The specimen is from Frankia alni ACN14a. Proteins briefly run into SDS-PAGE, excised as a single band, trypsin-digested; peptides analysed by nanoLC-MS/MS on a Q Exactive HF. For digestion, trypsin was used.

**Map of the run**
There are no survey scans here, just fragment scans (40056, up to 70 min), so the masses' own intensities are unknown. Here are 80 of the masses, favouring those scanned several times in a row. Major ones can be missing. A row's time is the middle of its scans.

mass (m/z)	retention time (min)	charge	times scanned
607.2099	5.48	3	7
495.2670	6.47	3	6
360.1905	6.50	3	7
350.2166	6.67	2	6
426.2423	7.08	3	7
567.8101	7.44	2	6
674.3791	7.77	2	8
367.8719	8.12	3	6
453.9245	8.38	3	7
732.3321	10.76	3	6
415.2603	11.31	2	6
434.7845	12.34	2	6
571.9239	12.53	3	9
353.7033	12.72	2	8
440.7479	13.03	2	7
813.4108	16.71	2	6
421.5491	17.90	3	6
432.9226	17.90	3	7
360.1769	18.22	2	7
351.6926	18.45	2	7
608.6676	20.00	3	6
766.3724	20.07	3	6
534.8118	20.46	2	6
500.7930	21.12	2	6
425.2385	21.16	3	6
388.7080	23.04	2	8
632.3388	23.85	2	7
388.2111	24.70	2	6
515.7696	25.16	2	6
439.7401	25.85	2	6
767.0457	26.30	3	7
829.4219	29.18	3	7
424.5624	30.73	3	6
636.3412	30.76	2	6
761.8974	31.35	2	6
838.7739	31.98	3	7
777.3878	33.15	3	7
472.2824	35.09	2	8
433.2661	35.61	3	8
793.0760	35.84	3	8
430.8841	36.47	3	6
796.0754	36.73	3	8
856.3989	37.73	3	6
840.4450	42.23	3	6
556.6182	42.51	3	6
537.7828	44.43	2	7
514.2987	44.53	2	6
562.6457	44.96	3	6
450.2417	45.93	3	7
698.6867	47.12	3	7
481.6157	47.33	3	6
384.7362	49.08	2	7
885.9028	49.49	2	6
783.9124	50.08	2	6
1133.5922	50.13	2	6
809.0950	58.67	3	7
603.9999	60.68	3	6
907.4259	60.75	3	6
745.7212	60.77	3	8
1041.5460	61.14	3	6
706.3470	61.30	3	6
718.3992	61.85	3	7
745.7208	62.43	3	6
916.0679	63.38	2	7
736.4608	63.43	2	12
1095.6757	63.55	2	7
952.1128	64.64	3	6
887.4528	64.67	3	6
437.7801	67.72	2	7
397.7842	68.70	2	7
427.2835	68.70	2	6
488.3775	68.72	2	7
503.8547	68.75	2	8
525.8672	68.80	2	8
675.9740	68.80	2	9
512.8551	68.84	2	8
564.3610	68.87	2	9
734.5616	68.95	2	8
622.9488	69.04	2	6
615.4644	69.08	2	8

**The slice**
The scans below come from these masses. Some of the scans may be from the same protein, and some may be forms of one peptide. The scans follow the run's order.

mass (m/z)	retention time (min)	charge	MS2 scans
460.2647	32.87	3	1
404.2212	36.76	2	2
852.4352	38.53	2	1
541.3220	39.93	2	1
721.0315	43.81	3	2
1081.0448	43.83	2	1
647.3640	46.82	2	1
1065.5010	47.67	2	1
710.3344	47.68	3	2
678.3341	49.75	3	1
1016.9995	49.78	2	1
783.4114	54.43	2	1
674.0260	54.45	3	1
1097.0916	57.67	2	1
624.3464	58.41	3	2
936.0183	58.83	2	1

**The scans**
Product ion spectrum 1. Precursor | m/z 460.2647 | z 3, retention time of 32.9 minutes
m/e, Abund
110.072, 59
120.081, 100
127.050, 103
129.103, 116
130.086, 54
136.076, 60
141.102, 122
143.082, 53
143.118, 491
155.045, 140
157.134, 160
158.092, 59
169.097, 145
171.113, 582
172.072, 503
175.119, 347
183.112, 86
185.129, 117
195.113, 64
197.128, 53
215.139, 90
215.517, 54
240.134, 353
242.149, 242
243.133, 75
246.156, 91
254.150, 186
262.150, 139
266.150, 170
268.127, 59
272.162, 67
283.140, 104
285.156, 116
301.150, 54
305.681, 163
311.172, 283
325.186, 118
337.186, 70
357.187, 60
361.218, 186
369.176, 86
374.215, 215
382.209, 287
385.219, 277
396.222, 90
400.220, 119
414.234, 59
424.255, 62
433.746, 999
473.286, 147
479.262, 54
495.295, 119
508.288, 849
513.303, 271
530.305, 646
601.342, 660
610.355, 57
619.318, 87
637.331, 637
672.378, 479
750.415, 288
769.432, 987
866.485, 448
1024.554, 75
Marked peaks: 175.119 = y1 +R; 246.156 = y2 +A; 374.215 = y3 +Q; 473.286 = y4 +V; 530.305 = y5 +G; 601.342 = y6 +A; 672.378 = y7 +A; 769.432 = y8 +P; 385.219 = y8²⁺; 866.485 = y9 +P; 433.746 = y9²⁺; 1024.554 = y11 +SA; 171.113 = b2 +VA; 242.149 = b3 +A; 513.303 = b6 +LSA; 610.355 = b7 +P; 158.092 = y1-NH3; 357.187 = y3-NH3; 424.255 = b5-H2O; 495.295 = b6-H2O; 143.118 = a2; 141.102 = int(AP-CO); 143.082 = int(AA); 157.134 = int(AL-CO); 169.097 = int(AP); 185.129 = int(AL); 195.113 = int(PP); 240.134 = int(PAA); 254.150 = int(ALS-H2O); 266.150 = int(APP); 272.162 = int(ALS); 285.156 = int(GVQ); 337.186 = int(APPA); 396.222 = int(PAAGV)
Possible identities:
1. VAALSAPPAAGVQAR [99%]
Source protein: Type 1 encapsulin shell protein (FRAAL4503, Q0RH88)

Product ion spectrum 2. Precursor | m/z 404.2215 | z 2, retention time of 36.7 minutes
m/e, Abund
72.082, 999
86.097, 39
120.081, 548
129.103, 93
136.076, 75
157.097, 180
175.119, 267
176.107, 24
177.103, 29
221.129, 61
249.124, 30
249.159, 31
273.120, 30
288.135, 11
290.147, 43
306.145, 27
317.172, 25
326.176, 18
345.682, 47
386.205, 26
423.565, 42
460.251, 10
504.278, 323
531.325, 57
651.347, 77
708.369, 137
Marked peaks: 175.119 = y1 +R; 290.147 = y2 +D; 504.278 = y4 +TL; 651.347 = y5 +F; 326.176 = y5²⁺; 708.369 = y6 +G; 157.097 = b2 +VG; 273.120 = y2-NH3; 386.205 = y3-NH3; 317.172 = y5-H2O²⁺; 345.682 = y6-H2O²⁺; 129.103 = a2; 221.129 = int(FT-CO); 249.124 = int(FT); 288.135 = int(GFT-H2O); 306.145 = int(GFT); 72.082 = immonium V; 86.097 = immonium L/I; 120.081 = immonium F
Possible identities:
1. VGFTLDR [99%]
Source protein: Type 1 encapsulin shell protein (FRAAL4503, Q0RH88)

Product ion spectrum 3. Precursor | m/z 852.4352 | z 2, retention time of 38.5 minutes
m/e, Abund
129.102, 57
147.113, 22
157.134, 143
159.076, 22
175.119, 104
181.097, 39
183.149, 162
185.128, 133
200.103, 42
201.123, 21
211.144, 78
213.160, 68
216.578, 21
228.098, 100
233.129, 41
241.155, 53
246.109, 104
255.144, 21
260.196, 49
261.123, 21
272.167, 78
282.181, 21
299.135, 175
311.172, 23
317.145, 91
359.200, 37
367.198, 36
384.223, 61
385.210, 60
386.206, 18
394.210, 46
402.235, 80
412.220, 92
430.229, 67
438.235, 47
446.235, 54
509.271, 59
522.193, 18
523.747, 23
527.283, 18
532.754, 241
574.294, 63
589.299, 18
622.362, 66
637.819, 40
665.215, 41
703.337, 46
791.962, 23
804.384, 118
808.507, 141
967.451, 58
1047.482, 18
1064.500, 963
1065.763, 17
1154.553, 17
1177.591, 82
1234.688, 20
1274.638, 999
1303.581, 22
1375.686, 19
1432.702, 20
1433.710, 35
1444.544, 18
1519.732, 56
Marked peaks: 175.119 = y1 +R; 359.200 = y3 +SP; 446.235 = y4 +S; 574.294 = y5 +Q; 703.337 = y6 +E; 804.384 = y7 +T; 967.451 = y8 +Y; 1064.500 = y9 +P; 532.754 = y9²⁺; 1177.591 = y10 +L; 589.299 = y10²⁺; 1274.638 = y11 +P; 637.819 = y11²⁺; 1375.686 = y12 +T; 1519.732 = y14 +SG; 185.128 = b2 +AL; 430.229 = b5 +SGT; 527.283 = b6 +P; 1432.702 = b14; 255.144 = y2-NH3; 1047.482 = y9-NH3; 523.747 = y9-H2O²⁺; 311.172 = b4-H2O; 412.220 = b5-H2O; 509.271 = b6-H2O; 622.362 = b7-H2O; 157.134 = a2; 402.235 = a5; 159.076 = int(GT); 183.149 = int(PL-CO); 201.123 = int(LS); 211.144 = int(PL); 228.098 = int(SGT-H2O); 233.129 = int(PY-CO); 246.109 = int(SGT); 261.123 = int(PY)
Possible identities:
1. ALSGTPLPYTEQSSPR [99%]
Source protein: Regulatory protein (FRAAL4166, Q0RI63)

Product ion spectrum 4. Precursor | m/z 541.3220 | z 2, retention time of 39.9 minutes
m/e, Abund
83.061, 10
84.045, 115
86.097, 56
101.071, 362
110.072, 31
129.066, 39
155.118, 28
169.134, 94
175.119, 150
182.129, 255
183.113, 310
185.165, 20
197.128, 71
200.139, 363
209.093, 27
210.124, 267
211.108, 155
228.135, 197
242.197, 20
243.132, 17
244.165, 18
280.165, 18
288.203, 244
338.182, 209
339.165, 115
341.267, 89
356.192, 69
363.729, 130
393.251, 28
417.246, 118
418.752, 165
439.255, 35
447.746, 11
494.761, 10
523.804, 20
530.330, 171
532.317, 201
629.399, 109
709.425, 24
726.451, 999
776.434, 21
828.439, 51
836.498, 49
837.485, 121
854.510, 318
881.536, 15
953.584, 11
Marked peaks: 175.119 = y1 +R; 288.203 = y2 +L; 417.246 = y3 +E; 530.330 = y4 +I; 629.399 = y5 +V; 726.451 = y6 +P; 363.729 = y6²⁺; 854.510 = y7 +Q; 953.584 = y8 +V; 228.135 = b2 +QV; 356.192 = b3 +Q; 709.425 = y6-NH3; 836.498 = y7-H2O; 837.485 = y7-NH3; 418.752 = y7-H2O²⁺; 210.124 = b2-H2O; 211.108 = b2-NH3; 338.182 = b3-H2O; 339.165 = b3-NH3; 776.434 = b7-H2O; 101.071 = a1; 200.139 = a2; 532.317 = precursor-H2O²⁺; 169.134 = int(PV-CO); 197.128 = int(PV); 243.132 = int(IE); 439.255 = int(PVIE); 84.045 = immonium E-H2O; 86.097 = immonium L/I
Possible identities:
1. QVQPVIELR [99%]
Source protein: Type 1 encapsulin shell protein (FRAAL4503, Q0RH88)

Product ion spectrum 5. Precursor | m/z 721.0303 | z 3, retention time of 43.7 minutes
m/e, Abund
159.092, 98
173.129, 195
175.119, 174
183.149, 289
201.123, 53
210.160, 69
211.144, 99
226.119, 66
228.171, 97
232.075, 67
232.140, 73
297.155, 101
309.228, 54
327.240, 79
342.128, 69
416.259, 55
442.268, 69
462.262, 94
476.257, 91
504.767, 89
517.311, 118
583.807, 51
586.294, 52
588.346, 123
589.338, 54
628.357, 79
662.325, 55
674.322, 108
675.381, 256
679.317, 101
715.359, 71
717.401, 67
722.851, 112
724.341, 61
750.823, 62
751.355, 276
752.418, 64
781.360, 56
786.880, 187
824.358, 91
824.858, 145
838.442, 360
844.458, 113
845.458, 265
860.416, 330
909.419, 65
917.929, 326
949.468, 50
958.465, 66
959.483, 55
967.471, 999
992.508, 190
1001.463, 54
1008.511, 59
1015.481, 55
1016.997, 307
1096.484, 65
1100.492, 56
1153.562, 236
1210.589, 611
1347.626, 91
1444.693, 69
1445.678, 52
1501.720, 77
Marked peaks: 175.119 = y1 +R; 232.140 = y2 +G; 416.259 = y4 +AL; 517.311 = y5 +T; 588.346 = y6 +A; 675.381 = y7 +S; 838.442 = y8 +Y; 967.471 = y9 +E; 1153.562 = y10 +W; 1210.589 = y11 +G; 1347.626 = y12 +H; 674.322 = y12²⁺; 1444.693 = y13 +P; 722.851 = y13²⁺; 1501.720 = y14 +G; 751.355 = y14²⁺; 786.880 = y15²⁺ +A; 860.416 = y16²⁺ +F; 917.929 = y17²⁺ +D; 1016.997 = y19²⁺ +VV; 228.171 = b2 +KV; 327.240 = b3 +V; 442.268 = b4 +D; 589.338 = b5 +F; 717.401 = b7 +AG; 476.257 = b9²⁺ +PH; 1008.511 = b10 +G; 504.767 = b10²⁺; 662.325 = b12²⁺ +WE; 949.468 = y9-H2O; 909.419 = y17-NH3²⁺; 958.465 = y18-H2O²⁺; 210.160 = b2-H2O; 211.144 = b2-NH3; 309.228 = b3-H2O; 715.359 = precursor-NH3³⁺; 226.119 = int(AGP); 159.092 = immonium W
Possible identities:
1. KVVDFAGPHGWEYSATALGR [99%]
Source protein: Type 1 encapsulin shell protein (FRAAL4503, Q0RH88)

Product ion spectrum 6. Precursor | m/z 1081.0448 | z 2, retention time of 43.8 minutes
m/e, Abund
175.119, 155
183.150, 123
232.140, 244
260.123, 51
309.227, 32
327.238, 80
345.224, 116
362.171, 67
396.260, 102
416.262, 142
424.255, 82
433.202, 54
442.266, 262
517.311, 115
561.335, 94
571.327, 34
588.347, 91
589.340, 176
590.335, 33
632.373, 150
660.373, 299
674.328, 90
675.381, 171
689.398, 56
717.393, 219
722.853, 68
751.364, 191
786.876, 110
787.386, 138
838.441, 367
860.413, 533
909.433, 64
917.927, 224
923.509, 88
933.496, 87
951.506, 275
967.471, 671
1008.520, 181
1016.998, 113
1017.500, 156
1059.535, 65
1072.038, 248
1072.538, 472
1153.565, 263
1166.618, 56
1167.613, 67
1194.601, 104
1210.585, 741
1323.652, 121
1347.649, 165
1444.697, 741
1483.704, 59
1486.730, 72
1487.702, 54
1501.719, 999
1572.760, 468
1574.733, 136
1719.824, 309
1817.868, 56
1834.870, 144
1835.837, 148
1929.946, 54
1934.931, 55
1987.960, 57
Same neutral mass as scan 5, in a different charge state and at about the same time. The peaks in common include that scan's y13, y13²⁺, y14, y14²⁺, y15²⁺, y16²⁺, y17²⁺ and y19²⁺.
Marked peaks: 175.119 = y1 +R; 232.140 = y2 +G; 345.224 = y3 +L; 416.262 = y4 +A; 517.311 = y5 +T; 588.347 = y6 +A; 675.381 = y7 +S; 838.441 = y8 +Y; 967.471 = y9 +E; 1153.565 = y10 +W; 1210.585 = y11 +G; 1347.649 = y12 +H; 674.328 = y12²⁺; 1444.697 = y13 +P; 722.853 = y13²⁺; 1501.719 = y14 +G; 751.364 = y14²⁺; 1572.760 = y15 +A; 786.876 = y15²⁺; 1719.824 = y16 +F; 860.413 = y16²⁺; 1834.870 = y17 +D; 917.927 = y17²⁺; 1016.998 = y19²⁺ +VV; 327.238 = b3 +KVV; 442.266 = b4 +D; 589.340 = b5 +F; 660.373 = b6 +A; 717.393 = b7 +G; 951.506 = b9 +PH; 1008.520 = b10 +G; 1194.601 = b11 +W; 1323.652 = b12 +E; 1486.730 = b13 +Y; 787.386 = b14²⁺ +S; 1929.946 = b18; 1483.704 = y14-H2O; 309.227 = b3-H2O; 424.255 = b4-H2O; 571.327 = b5-H2O; 933.496 = b9-H2O; 561.335 = a5; 632.373 = a6; 689.398 = a7; 923.509 = a9; 1166.618 = a11; 1072.038 = precursor-H2O²⁺; 1072.538 = precursor-NH3²⁺; 260.123 = int(SAT); 362.171 = int(VDF); 1017.500 = y19²⁺+i; 1167.613 = a11+i
Possible identities:
1. KVVDFAGPHGWEYSATALGR [99%]
Source protein: Type 1 encapsulin shell protein (FRAAL4503, Q0RH88)

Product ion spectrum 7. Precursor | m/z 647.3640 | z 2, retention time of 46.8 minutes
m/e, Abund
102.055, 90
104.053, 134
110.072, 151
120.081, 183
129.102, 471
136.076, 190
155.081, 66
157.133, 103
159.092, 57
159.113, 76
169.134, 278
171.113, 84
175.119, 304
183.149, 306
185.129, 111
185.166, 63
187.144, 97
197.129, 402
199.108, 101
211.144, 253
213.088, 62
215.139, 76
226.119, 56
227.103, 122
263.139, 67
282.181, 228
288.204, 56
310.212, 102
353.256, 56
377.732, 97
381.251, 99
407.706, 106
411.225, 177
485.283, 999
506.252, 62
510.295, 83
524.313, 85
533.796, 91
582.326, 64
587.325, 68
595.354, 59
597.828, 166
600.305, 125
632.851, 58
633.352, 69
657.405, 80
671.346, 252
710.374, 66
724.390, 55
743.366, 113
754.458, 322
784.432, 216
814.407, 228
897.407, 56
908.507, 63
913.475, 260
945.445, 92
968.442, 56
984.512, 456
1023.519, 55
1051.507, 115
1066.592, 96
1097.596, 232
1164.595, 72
Marked peaks: 175.119 = y1 +R; 485.283 = y4 +PVN; 600.305 = y5 +D; 671.346 = y6 +A; 784.432 = y7 +L; 913.475 = y8 +E; 984.512 = y9 +A; 1097.596 = y10 +L; 597.828 = y11²⁺ +P; 197.129 = b2 +VP; 310.212 = b3 +L; 381.251 = b4 +A; 510.295 = b5 +E; 169.134 = a2; 353.256 = a4; 157.133 = int(LA-CO); 183.149 = int(PL-CO); 185.129 = int(LA); 211.144 = int(PL); 213.088 = int(DP); 282.181 = int(PLA); 411.225 = int(PLAE); 102.055 = immonium E
Possible identities:
1. VPLAELADPVNR [99%]
Source protein: Nudix hydrolase domain-containing protein (FRAAL6559, Q0RBK2)
Likely co-fragmented peptide: RLSDAAEAMAATPGALQLR (3+), giving 288.204 = y2; 657.405 = y6; 743.366 = b7; 754.458 = y7; 814.407 = b8; 945.445 = b9

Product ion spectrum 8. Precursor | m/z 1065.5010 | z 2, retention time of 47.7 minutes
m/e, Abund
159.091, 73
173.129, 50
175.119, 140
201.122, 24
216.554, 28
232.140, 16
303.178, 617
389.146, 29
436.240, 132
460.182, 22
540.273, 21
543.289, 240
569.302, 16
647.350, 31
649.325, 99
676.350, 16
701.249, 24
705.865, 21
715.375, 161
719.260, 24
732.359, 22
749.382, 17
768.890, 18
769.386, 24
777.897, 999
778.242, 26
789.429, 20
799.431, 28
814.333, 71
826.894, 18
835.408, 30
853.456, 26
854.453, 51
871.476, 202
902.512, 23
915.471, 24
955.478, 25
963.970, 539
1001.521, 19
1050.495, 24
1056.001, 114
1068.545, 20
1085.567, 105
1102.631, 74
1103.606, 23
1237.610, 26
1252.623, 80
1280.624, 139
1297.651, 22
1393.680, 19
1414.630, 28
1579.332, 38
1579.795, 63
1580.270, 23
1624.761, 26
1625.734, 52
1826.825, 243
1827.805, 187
Marked peaks: 175.119 = y1 +R; 232.140 = y2 +G; 303.178 = y3 +A; 715.375 = y7; 871.476 = y8 +R; 1085.567 = y10 +VD; 543.289 = y10²⁺; 1297.651 = y12 +PD; 649.325 = y12²⁺; 705.865 = y13²⁺ +L; 749.382 = y14²⁺ +S; 777.897 = y15²⁺ +G; 835.408 = y16²⁺ +D; 963.970 = y18²⁺ +WA; 389.146 = b3 +SDW; 460.182 = b4 +A; 719.260 = b7 +DGS; 1414.630 = b13; 1624.761 = b15 +PL; 1826.825 = b17 +SD; 853.456 = y8-H2O; 854.453 = y8-NH3; 1068.545 = y10-NH3; 1280.624 = y12-NH3; 768.890 = y15-H2O²⁺; 769.386 = y15-NH3²⁺; 826.894 = y16-NH3²⁺; 701.249 = b7-H2O; 814.333 = b8-H2O; 1056.001 = precursor-H2O²⁺; 173.129 = int(SL-CO); 201.122 = int(SL); 159.091 = immonium W
Possible identities:
1. SDWADGSLPDVDRPLSDAGR via the M+1 peak [99%]
Source protein: Phosphohistidine phosphatase (FRAAL2285, Q0RNF4)

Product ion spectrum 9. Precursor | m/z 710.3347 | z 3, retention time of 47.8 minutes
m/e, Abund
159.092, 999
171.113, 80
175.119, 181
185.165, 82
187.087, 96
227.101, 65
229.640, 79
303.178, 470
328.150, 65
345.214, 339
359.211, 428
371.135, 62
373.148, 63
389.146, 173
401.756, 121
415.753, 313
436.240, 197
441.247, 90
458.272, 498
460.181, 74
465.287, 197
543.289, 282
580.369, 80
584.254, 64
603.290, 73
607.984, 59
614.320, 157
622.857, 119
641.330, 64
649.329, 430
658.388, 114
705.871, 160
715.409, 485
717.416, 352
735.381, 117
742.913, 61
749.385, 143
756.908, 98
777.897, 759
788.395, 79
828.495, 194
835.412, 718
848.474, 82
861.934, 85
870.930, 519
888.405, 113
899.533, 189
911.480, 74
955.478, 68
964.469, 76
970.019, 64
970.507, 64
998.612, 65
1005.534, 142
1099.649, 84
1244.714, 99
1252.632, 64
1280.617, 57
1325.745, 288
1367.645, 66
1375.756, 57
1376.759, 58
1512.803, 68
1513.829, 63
Marked peaks: 175.119 = y1 +R; 303.178 = y3 +AG; 436.240 = y8²⁺; 543.289 = y10²⁺ +VD; 649.329 = y12²⁺ +PD; 705.871 = y13²⁺ +L; 749.385 = y14²⁺ +S; 777.897 = y15²⁺ +G; 835.412 = y16²⁺ +D; 870.930 = y17²⁺ +A; 389.146 = b3 +SDW; 460.181 = b4 +A; 1280.617 = y12-NH3; 371.135 = b3-H2O; 373.148 = int(DWA); 159.092 = immonium W
Possible identities:
1. SDWADGSLPDVDRPLSDAGR [99%]
Source protein: Phosphohistidine phosphatase (FRAAL2285, Q0RNF4)

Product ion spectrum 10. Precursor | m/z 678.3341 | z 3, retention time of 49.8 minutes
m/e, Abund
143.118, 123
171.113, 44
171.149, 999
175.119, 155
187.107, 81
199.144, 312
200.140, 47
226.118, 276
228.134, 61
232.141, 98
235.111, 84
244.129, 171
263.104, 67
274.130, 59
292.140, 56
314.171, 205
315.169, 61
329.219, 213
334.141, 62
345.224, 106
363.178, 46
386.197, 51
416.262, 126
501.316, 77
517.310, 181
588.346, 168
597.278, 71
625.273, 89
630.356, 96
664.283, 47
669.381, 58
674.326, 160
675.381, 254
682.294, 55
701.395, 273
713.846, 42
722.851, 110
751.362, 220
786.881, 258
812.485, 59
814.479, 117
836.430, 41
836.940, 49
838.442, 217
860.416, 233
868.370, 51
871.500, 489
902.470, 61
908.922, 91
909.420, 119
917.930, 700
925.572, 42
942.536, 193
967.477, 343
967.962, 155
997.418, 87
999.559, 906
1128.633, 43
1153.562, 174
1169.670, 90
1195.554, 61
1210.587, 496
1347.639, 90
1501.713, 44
Against scan 5, this peptide measures about 128.09 Da lighter. The peaks in common include scan 5's y12, y12²⁺, y13²⁺, y14, y14²⁺, y15²⁺, y16²⁺ and y17²⁺. Moved by the same mass: scan 5's b4 to 314.171 (b3 here).
Marked peaks: 175.119 = y1 +R; 232.141 = y2 +G; 345.224 = y3 +L; 416.262 = y4 +A; 517.310 = y5 +T; 588.346 = y6 +A; 675.381 = y7 +S; 838.442 = y8 +Y; 967.477 = y9 +E; 1153.562 = y10 +W; 1210.587 = y11 +G; 1347.639 = y12 +H; 674.326 = y12²⁺; 722.851 = y13²⁺ +P; 1501.713 = y14 +G; 751.362 = y14²⁺; 786.881 = y15²⁺ +A; 860.416 = y16²⁺ +F; 917.930 = y17²⁺ +D; 199.144 = b2 +VV; 314.171 = b3 +D; 1195.554 = b11; 597.278 = y11-NH3²⁺; 713.846 = y13-H2O²⁺; 908.922 = y17-H2O²⁺; 909.420 = y17-NH3²⁺; 171.149 = a2; 143.118 = int(LG-CO); 171.113 = int(LG); 226.118 = int(AGP); 244.129 = int(ATA); 263.104 = int(DF); 292.140 = int(GPH); 334.141 = int(DFA); 363.178 = int(AGPH)
Possible identities:
1. VVDFAGPHGWEYSATALGR [99%]
Source protein: Type 1 encapsulin shell protein (FRAAL4503, Q0RH88)

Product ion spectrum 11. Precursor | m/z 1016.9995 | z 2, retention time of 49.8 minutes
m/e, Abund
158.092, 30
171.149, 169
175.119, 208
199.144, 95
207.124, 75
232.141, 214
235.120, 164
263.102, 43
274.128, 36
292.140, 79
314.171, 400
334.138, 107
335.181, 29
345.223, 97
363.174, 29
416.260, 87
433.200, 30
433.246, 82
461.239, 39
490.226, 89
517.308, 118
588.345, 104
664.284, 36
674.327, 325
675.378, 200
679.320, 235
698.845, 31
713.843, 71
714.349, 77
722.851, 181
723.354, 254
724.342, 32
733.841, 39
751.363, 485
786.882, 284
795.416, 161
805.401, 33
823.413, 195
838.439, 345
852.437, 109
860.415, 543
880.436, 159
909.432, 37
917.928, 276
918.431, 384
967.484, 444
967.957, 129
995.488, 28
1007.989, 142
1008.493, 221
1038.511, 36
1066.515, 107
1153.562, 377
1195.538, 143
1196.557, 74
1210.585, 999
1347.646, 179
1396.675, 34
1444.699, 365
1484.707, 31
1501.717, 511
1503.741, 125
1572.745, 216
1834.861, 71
Same neutral mass as scan 10, in a different charge state and at about the same time. Recurring here: that scan's y12, y12²⁺, y13²⁺, y14, y14²⁺, y15²⁺, y16²⁺ and y17²⁺.
Marked peaks: 175.119 = y1 +R; 232.141 = y2 +G; 345.223 = y3 +L; 416.260 = y4 +A; 517.308 = y5 +T; 588.345 = y6 +A; 675.378 = y7 +S; 838.439 = y8 +Y; 967.484 = y9 +E; 1153.562 = y10 +W; 1210.585 = y11 +G; 1347.646 = y12 +H; 674.327 = y12²⁺; 1444.699 = y13 +P; 722.851 = y13²⁺; 1501.717 = y14 +G; 751.363 = y14²⁺; 1572.745 = y15 +A; 786.882 = y15²⁺; 860.415 = y16²⁺ +F; 1834.861 = y17 +D; 917.928 = y17²⁺; 199.144 = b2 +VV; 314.171 = b3 +D; 461.239 = b4 +F; 823.413 = b8; 880.436 = b9 +G; 1066.515 = b10 +W; 158.092 = y1-NH3; 713.843 = y13-H2O²⁺; 805.401 = b8-H2O; 171.149 = a2; 433.246 = a4; 795.416 = a8; 852.437 = a9; 1038.511 = a10; 1007.989 = precursor-H2O²⁺; 1008.493 = precursor-NH3²⁺; 207.124 = int(PH-CO); 235.120 = int(PH); 263.102 = int(DF); 292.140 = int(GPH); 334.138 = int(DFA); 714.349 = y13-H2O²⁺+i; 723.354 = y13²⁺+i; 918.431 = y17²⁺+i
Possible identities:
1. VVDFAGPHGWEYSATALGR [99%]
Source protein: Type 1 encapsulin shell protein (FRAAL4503, Q0RH88)

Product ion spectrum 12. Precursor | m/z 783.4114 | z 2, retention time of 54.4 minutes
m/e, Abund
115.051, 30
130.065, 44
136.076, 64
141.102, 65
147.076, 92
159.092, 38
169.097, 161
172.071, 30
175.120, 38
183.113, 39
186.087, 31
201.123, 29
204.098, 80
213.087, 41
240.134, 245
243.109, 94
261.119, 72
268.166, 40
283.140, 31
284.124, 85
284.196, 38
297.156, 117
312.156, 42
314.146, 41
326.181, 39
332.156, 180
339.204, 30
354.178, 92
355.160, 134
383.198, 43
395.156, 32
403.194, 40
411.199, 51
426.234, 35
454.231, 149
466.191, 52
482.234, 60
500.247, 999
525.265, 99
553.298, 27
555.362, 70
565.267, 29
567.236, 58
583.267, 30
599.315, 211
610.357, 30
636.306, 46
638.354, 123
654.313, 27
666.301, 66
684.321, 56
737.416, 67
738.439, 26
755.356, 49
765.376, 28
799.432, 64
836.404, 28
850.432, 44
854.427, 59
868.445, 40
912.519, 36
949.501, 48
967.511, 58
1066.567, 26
Marked peaks: 147.076 = y2 +GA; 204.098 = y3 +G; 261.119 = y4 +G; 332.156 = y5 +A; 403.194 = y6 +A; 500.247 = y7 +P; 599.315 = y8 +V; 201.123 = b2 +VT; 684.321 = b7; 854.427 = b9 +VA; 967.511 = b10 +L; 186.087 = y3-H2O; 243.109 = y4-H2O; 183.113 = b2-H2O; 312.156 = b3-H2O; 765.376 = b8-H2O; 949.501 = b10-H2O; 115.051 = int(GG); 141.102 = int(PA-CO); 169.097 = int(PA); 172.071 = int(GGG); 213.087 = int(PD); 240.134 = int(PAA); 268.166 = int(VPA); 284.124 = int(PDA); 284.196 = int(VAL); 297.156 = int(PAAG); 339.204 = int(VPAA); 354.178 = int(PAAGG); 355.160 = int(PDAA); 411.199 = int(PAAGGG); 454.231 = int(PDAAV); 525.265 = int(PDAAVA)
Possible identities:
1. VTEPDAAVALVPAAGGGA [99%]
Source protein: Type 1 encapsulin shell protein (FRAAL4503, Q0RH88)

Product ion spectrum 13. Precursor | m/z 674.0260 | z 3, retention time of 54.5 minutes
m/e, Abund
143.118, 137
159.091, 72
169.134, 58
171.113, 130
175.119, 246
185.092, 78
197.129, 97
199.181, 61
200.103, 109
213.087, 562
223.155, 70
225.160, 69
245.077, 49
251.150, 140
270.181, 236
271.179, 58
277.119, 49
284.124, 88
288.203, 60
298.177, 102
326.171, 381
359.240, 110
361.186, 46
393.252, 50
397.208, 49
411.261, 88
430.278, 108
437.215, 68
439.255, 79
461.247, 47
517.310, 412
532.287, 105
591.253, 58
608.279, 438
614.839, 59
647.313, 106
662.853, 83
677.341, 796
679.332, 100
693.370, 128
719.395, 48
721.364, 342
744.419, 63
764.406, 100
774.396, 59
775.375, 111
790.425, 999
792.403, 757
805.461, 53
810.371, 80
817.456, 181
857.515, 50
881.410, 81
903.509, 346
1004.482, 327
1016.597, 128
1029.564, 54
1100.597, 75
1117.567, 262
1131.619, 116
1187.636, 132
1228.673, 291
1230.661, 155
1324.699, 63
Marked peaks: 175.119 = y1 +R; 288.203 = y2 +L; 359.240 = y3 +A; 430.278 = y4 +A; 517.310 = y5 +S; 677.341 = y6 +C(cam); 790.425 = y7 +L; 903.509 = y8 +I; 1016.597 = y9 +L; 1131.619 = y10 +D; 1228.673 = y11 +P; 614.839 = y11²⁺; 251.150 = b2 +HL; 437.215 = b4 +AD; 608.279 = b6 +NG; 721.364 = b7 +L; 361.186 = b7²⁺; 792.403 = b8 +A; 1004.482 = b10 +PD; 1117.567 = b11 +L; 271.179 = y2-NH3; 591.253 = b6-NH3; 774.396 = b8-H2O; 775.375 = b8-NH3; 223.155 = a2; 693.370 = a7; 764.406 = a8; 143.118 = int(GL-CO); 171.113 = int(GL); 185.092 = int(PD-CO); 213.087 = int(PD); 284.124 = int(APD); 326.171 = int(PDL); 397.208 = int(LAPD); 439.255 = int(PDLI)
Possible identities:
1. HLADNGLAPDLILC(cam)SAALR [99%]
Source protein: Phosphohistidine phosphatase (FRAAL2285, Q0RNF4)

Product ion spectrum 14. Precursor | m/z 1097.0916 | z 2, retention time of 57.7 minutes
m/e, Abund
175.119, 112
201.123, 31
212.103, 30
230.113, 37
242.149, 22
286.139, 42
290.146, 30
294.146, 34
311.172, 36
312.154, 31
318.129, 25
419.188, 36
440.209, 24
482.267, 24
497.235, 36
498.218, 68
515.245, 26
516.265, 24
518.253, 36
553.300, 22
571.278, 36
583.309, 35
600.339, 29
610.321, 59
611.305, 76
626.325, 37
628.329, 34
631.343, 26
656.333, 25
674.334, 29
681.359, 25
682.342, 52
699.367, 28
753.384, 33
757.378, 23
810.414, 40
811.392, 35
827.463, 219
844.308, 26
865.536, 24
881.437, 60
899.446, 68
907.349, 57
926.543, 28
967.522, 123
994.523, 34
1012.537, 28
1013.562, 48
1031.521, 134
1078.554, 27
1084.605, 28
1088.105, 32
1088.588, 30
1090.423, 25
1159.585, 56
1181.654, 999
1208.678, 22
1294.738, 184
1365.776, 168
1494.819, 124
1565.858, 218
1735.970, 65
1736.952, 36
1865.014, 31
Marked peaks: 175.119 = y1 +R; 290.146 = y2 +D; 419.188 = y3 +E; 518.253 = y4 +V; 631.343 = y5 +L; 827.463 = y7 +PV; 926.543 = y8 +V; 1013.562 = y9 +S; 1084.605 = y10 +A; 1181.654 = y11 +P; 1294.738 = y12 +L; 1365.776 = y13 +A; 1494.819 = y14 +E; 1565.858 = y15 +A; 1735.970 = y17 +GI; 1865.014 = y18 +E; 230.113 = b2 +QT; 515.245 = b5 +VEG; 628.329 = b6 +I; 699.367 = b7 +A; 899.446 = b9 +EA; 1012.537 = b10 +L; 212.103 = b2-H2O; 311.172 = b3-H2O; 312.154 = b3-NH3; 440.209 = b4-H2O; 497.235 = b5-H2O; 498.218 = b5-NH3; 610.321 = b6-H2O; 611.305 = b6-NH3; 681.359 = b7-H2O; 682.342 = b7-NH3; 811.392 = b8-NH3; 881.437 = b9-H2O; 994.523 = b10-H2O; 600.339 = a6; 1088.588 = precursor-NH3²⁺; 201.123 = int(TV); 242.149 = int(GIA); 286.139 = int(VEG)
Possible identities:
1. QTVEGIAEALPASVPVLVEDR [99%]
Source protein: Phosphohistidine phosphatase (FRAAL2285, Q0RNF4)

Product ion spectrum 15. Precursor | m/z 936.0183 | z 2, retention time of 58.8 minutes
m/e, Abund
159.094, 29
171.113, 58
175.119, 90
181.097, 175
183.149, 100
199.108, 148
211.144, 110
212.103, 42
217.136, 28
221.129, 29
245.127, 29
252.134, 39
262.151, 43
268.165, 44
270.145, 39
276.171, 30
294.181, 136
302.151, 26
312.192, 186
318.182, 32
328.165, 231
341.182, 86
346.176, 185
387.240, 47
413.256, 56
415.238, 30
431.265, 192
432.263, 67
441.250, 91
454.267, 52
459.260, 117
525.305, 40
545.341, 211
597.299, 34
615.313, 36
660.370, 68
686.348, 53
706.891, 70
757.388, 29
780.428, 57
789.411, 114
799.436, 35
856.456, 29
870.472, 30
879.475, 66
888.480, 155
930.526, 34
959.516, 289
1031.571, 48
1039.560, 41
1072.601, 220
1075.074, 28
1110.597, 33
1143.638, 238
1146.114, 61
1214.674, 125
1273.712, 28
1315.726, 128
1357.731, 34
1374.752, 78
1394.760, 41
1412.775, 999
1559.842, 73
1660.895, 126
Marked peaks: 175.119 = y1 +R; 262.151 = y2 +S; 545.341 = y5 +LAV; 660.370 = y6 +D; 789.411 = y7 +E; 888.480 = y8 +V; 959.516 = y9 +A; 1072.601 = y10 +L; 1143.638 = y11 +A; 1214.674 = y12 +A; 1315.726 = y13 +T; 1412.775 = y14 +P; 706.891 = y14²⁺; 1559.842 = y15 +F; 780.428 = y15²⁺; 1660.895 = y16 +T; 879.475 = y17²⁺ +P; 211.144 = b2 +IP; 312.192 = b3 +T; 459.260 = b4 +F; 799.436 = b8; 245.127 = y2-NH3; 870.472 = y8-H2O; 1394.760 = y14-H2O; 294.181 = b3-H2O; 441.250 = b4-H2O; 183.149 = a2; 431.265 = a4; 171.113 = int(AV); 181.097 = int(PT-H2O); 199.108 = int(PT); 252.134 = int(PTA-H2O); 270.145 = int(PTA); 328.165 = int(PTF-H2O); 341.182 = int(PTAA); 346.176 = int(PTF); 454.267 = int(PTAAL); 525.305 = int(PTAALA); 615.313 = int(PTFPTA)
Possible identities:
1. IPTFPTAALAVEDLAVSR [99%]
Source protein: Phosphohistidine phosphatase (FRAAL2285, Q0RNF4)

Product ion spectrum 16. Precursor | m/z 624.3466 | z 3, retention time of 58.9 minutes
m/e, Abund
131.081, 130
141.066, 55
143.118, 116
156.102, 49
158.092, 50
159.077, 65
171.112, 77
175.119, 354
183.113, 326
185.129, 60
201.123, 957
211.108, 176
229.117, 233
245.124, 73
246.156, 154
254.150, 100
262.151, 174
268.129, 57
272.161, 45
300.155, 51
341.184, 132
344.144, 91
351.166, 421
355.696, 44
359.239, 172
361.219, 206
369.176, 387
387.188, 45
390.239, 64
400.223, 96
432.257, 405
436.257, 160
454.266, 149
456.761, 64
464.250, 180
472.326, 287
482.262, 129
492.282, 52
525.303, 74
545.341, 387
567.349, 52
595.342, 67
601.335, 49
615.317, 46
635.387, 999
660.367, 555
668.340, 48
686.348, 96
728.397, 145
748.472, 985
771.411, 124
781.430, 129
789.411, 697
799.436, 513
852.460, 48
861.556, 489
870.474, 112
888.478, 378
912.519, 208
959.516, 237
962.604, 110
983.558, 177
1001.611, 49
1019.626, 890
Same neutral mass as scan 15, in a different charge state and at about the same time. Recurring here: that scan's b8, y1, y2, y5, y6, y7, y8 and y9.
Marked peaks: 175.119 = y1 +R; 262.151 = y2 +S; 361.219 = y3 +V; 432.257 = y4 +A; 545.341 = y5 +L; 660.367 = y6 +D; 789.411 = y7 +E; 888.478 = y8 +V; 959.516 = y9 +A; 728.397 = b7; 799.436 = b8 +A; 912.519 = b9 +L; 983.558 = b10 +A; 158.092 = y1-NH3; 245.124 = y2-NH3; 870.474 = y8-H2O; 781.430 = b8-H2O; 300.155 = int(AVE); 341.184 = int(PTAA); 344.144 = int(VED); 454.266 = int(PTAAL); 525.303 = int(PTAALA); 615.317 = int(PTFPTA)
Possible identities:
1. IPTFPTAALAVEDLAVSR [99%]
Source protein: Phosphohistidine phosphatase (FRAAL2285, Q0RNF4)

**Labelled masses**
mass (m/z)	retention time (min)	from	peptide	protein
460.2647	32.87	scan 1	VAALSAPPAAGVQAR	Type 1 encapsulin shell protein (Q0RH88)
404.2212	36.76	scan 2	VGFTLDR	Type 1 encapsulin shell protein (Q0RH88)
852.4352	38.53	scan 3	ALSGTPLPYTEQSSPR	Regulatory protein (Q0RI63)
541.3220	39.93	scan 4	QVQPVIELR	Type 1 encapsulin shell protein (Q0RH88)
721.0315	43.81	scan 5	KVVDFAGPHGWEYSATALGR	Type 1 encapsulin shell protein (Q0RH88)
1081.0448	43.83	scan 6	KVVDFAGPHGWEYSATALGR	Type 1 encapsulin shell protein (Q0RH88)
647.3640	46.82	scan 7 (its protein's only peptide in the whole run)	VPLAELADPVNR	Nudix hydrolase domain-containing protein (Q0RBK2) (rests on one peptide)
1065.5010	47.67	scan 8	SDWADGSLPDVDRPLSDAGR via the M+1 peak	Phosphohistidine phosphatase (Q0RNF4)
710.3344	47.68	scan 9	SDWADGSLPDVDRPLSDAGR	Phosphohistidine phosphatase (Q0RNF4)
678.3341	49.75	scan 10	VVDFAGPHGWEYSATALGR	Type 1 encapsulin shell protein (Q0RH88)
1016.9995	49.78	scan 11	VVDFAGPHGWEYSATALGR	Type 1 encapsulin shell protein (Q0RH88)
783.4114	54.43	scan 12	VTEPDAAVALVPAAGGGA	Type 1 encapsulin shell protein (Q0RH88)
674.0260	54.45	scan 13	HLADNGLAPDLILC(cam)SAALR	Phosphohistidine phosphatase (Q0RNF4)
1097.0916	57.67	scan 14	QTVEGIAEALPASVPVLVEDR	Phosphohistidine phosphatase (Q0RNF4)
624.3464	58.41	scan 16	IPTFPTAALAVEDLAVSR	Phosphohistidine phosphatase (Q0RNF4)
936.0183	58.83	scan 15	IPTFPTAALAVEDLAVSR	Phosphohistidine phosphatase (Q0RNF4)

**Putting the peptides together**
- Scans 1, 2, 4, 5, 6, 10, 11 and 12: 6 peptides of Type 1 encapsulin shell protein (FRAAL4503, Q0RH88). These scans cover residues 35-69, 72-87 and 256-273 of its 273 residues.
- Scans 8, 9, 13, 14, 15 and 16: 4 peptides of Phosphohistidine phosphatase (FRAAL2285, Q0RNF4). These scans cover residues 15-34, 43-61, 64-84 and 132-149 of its 180 residues.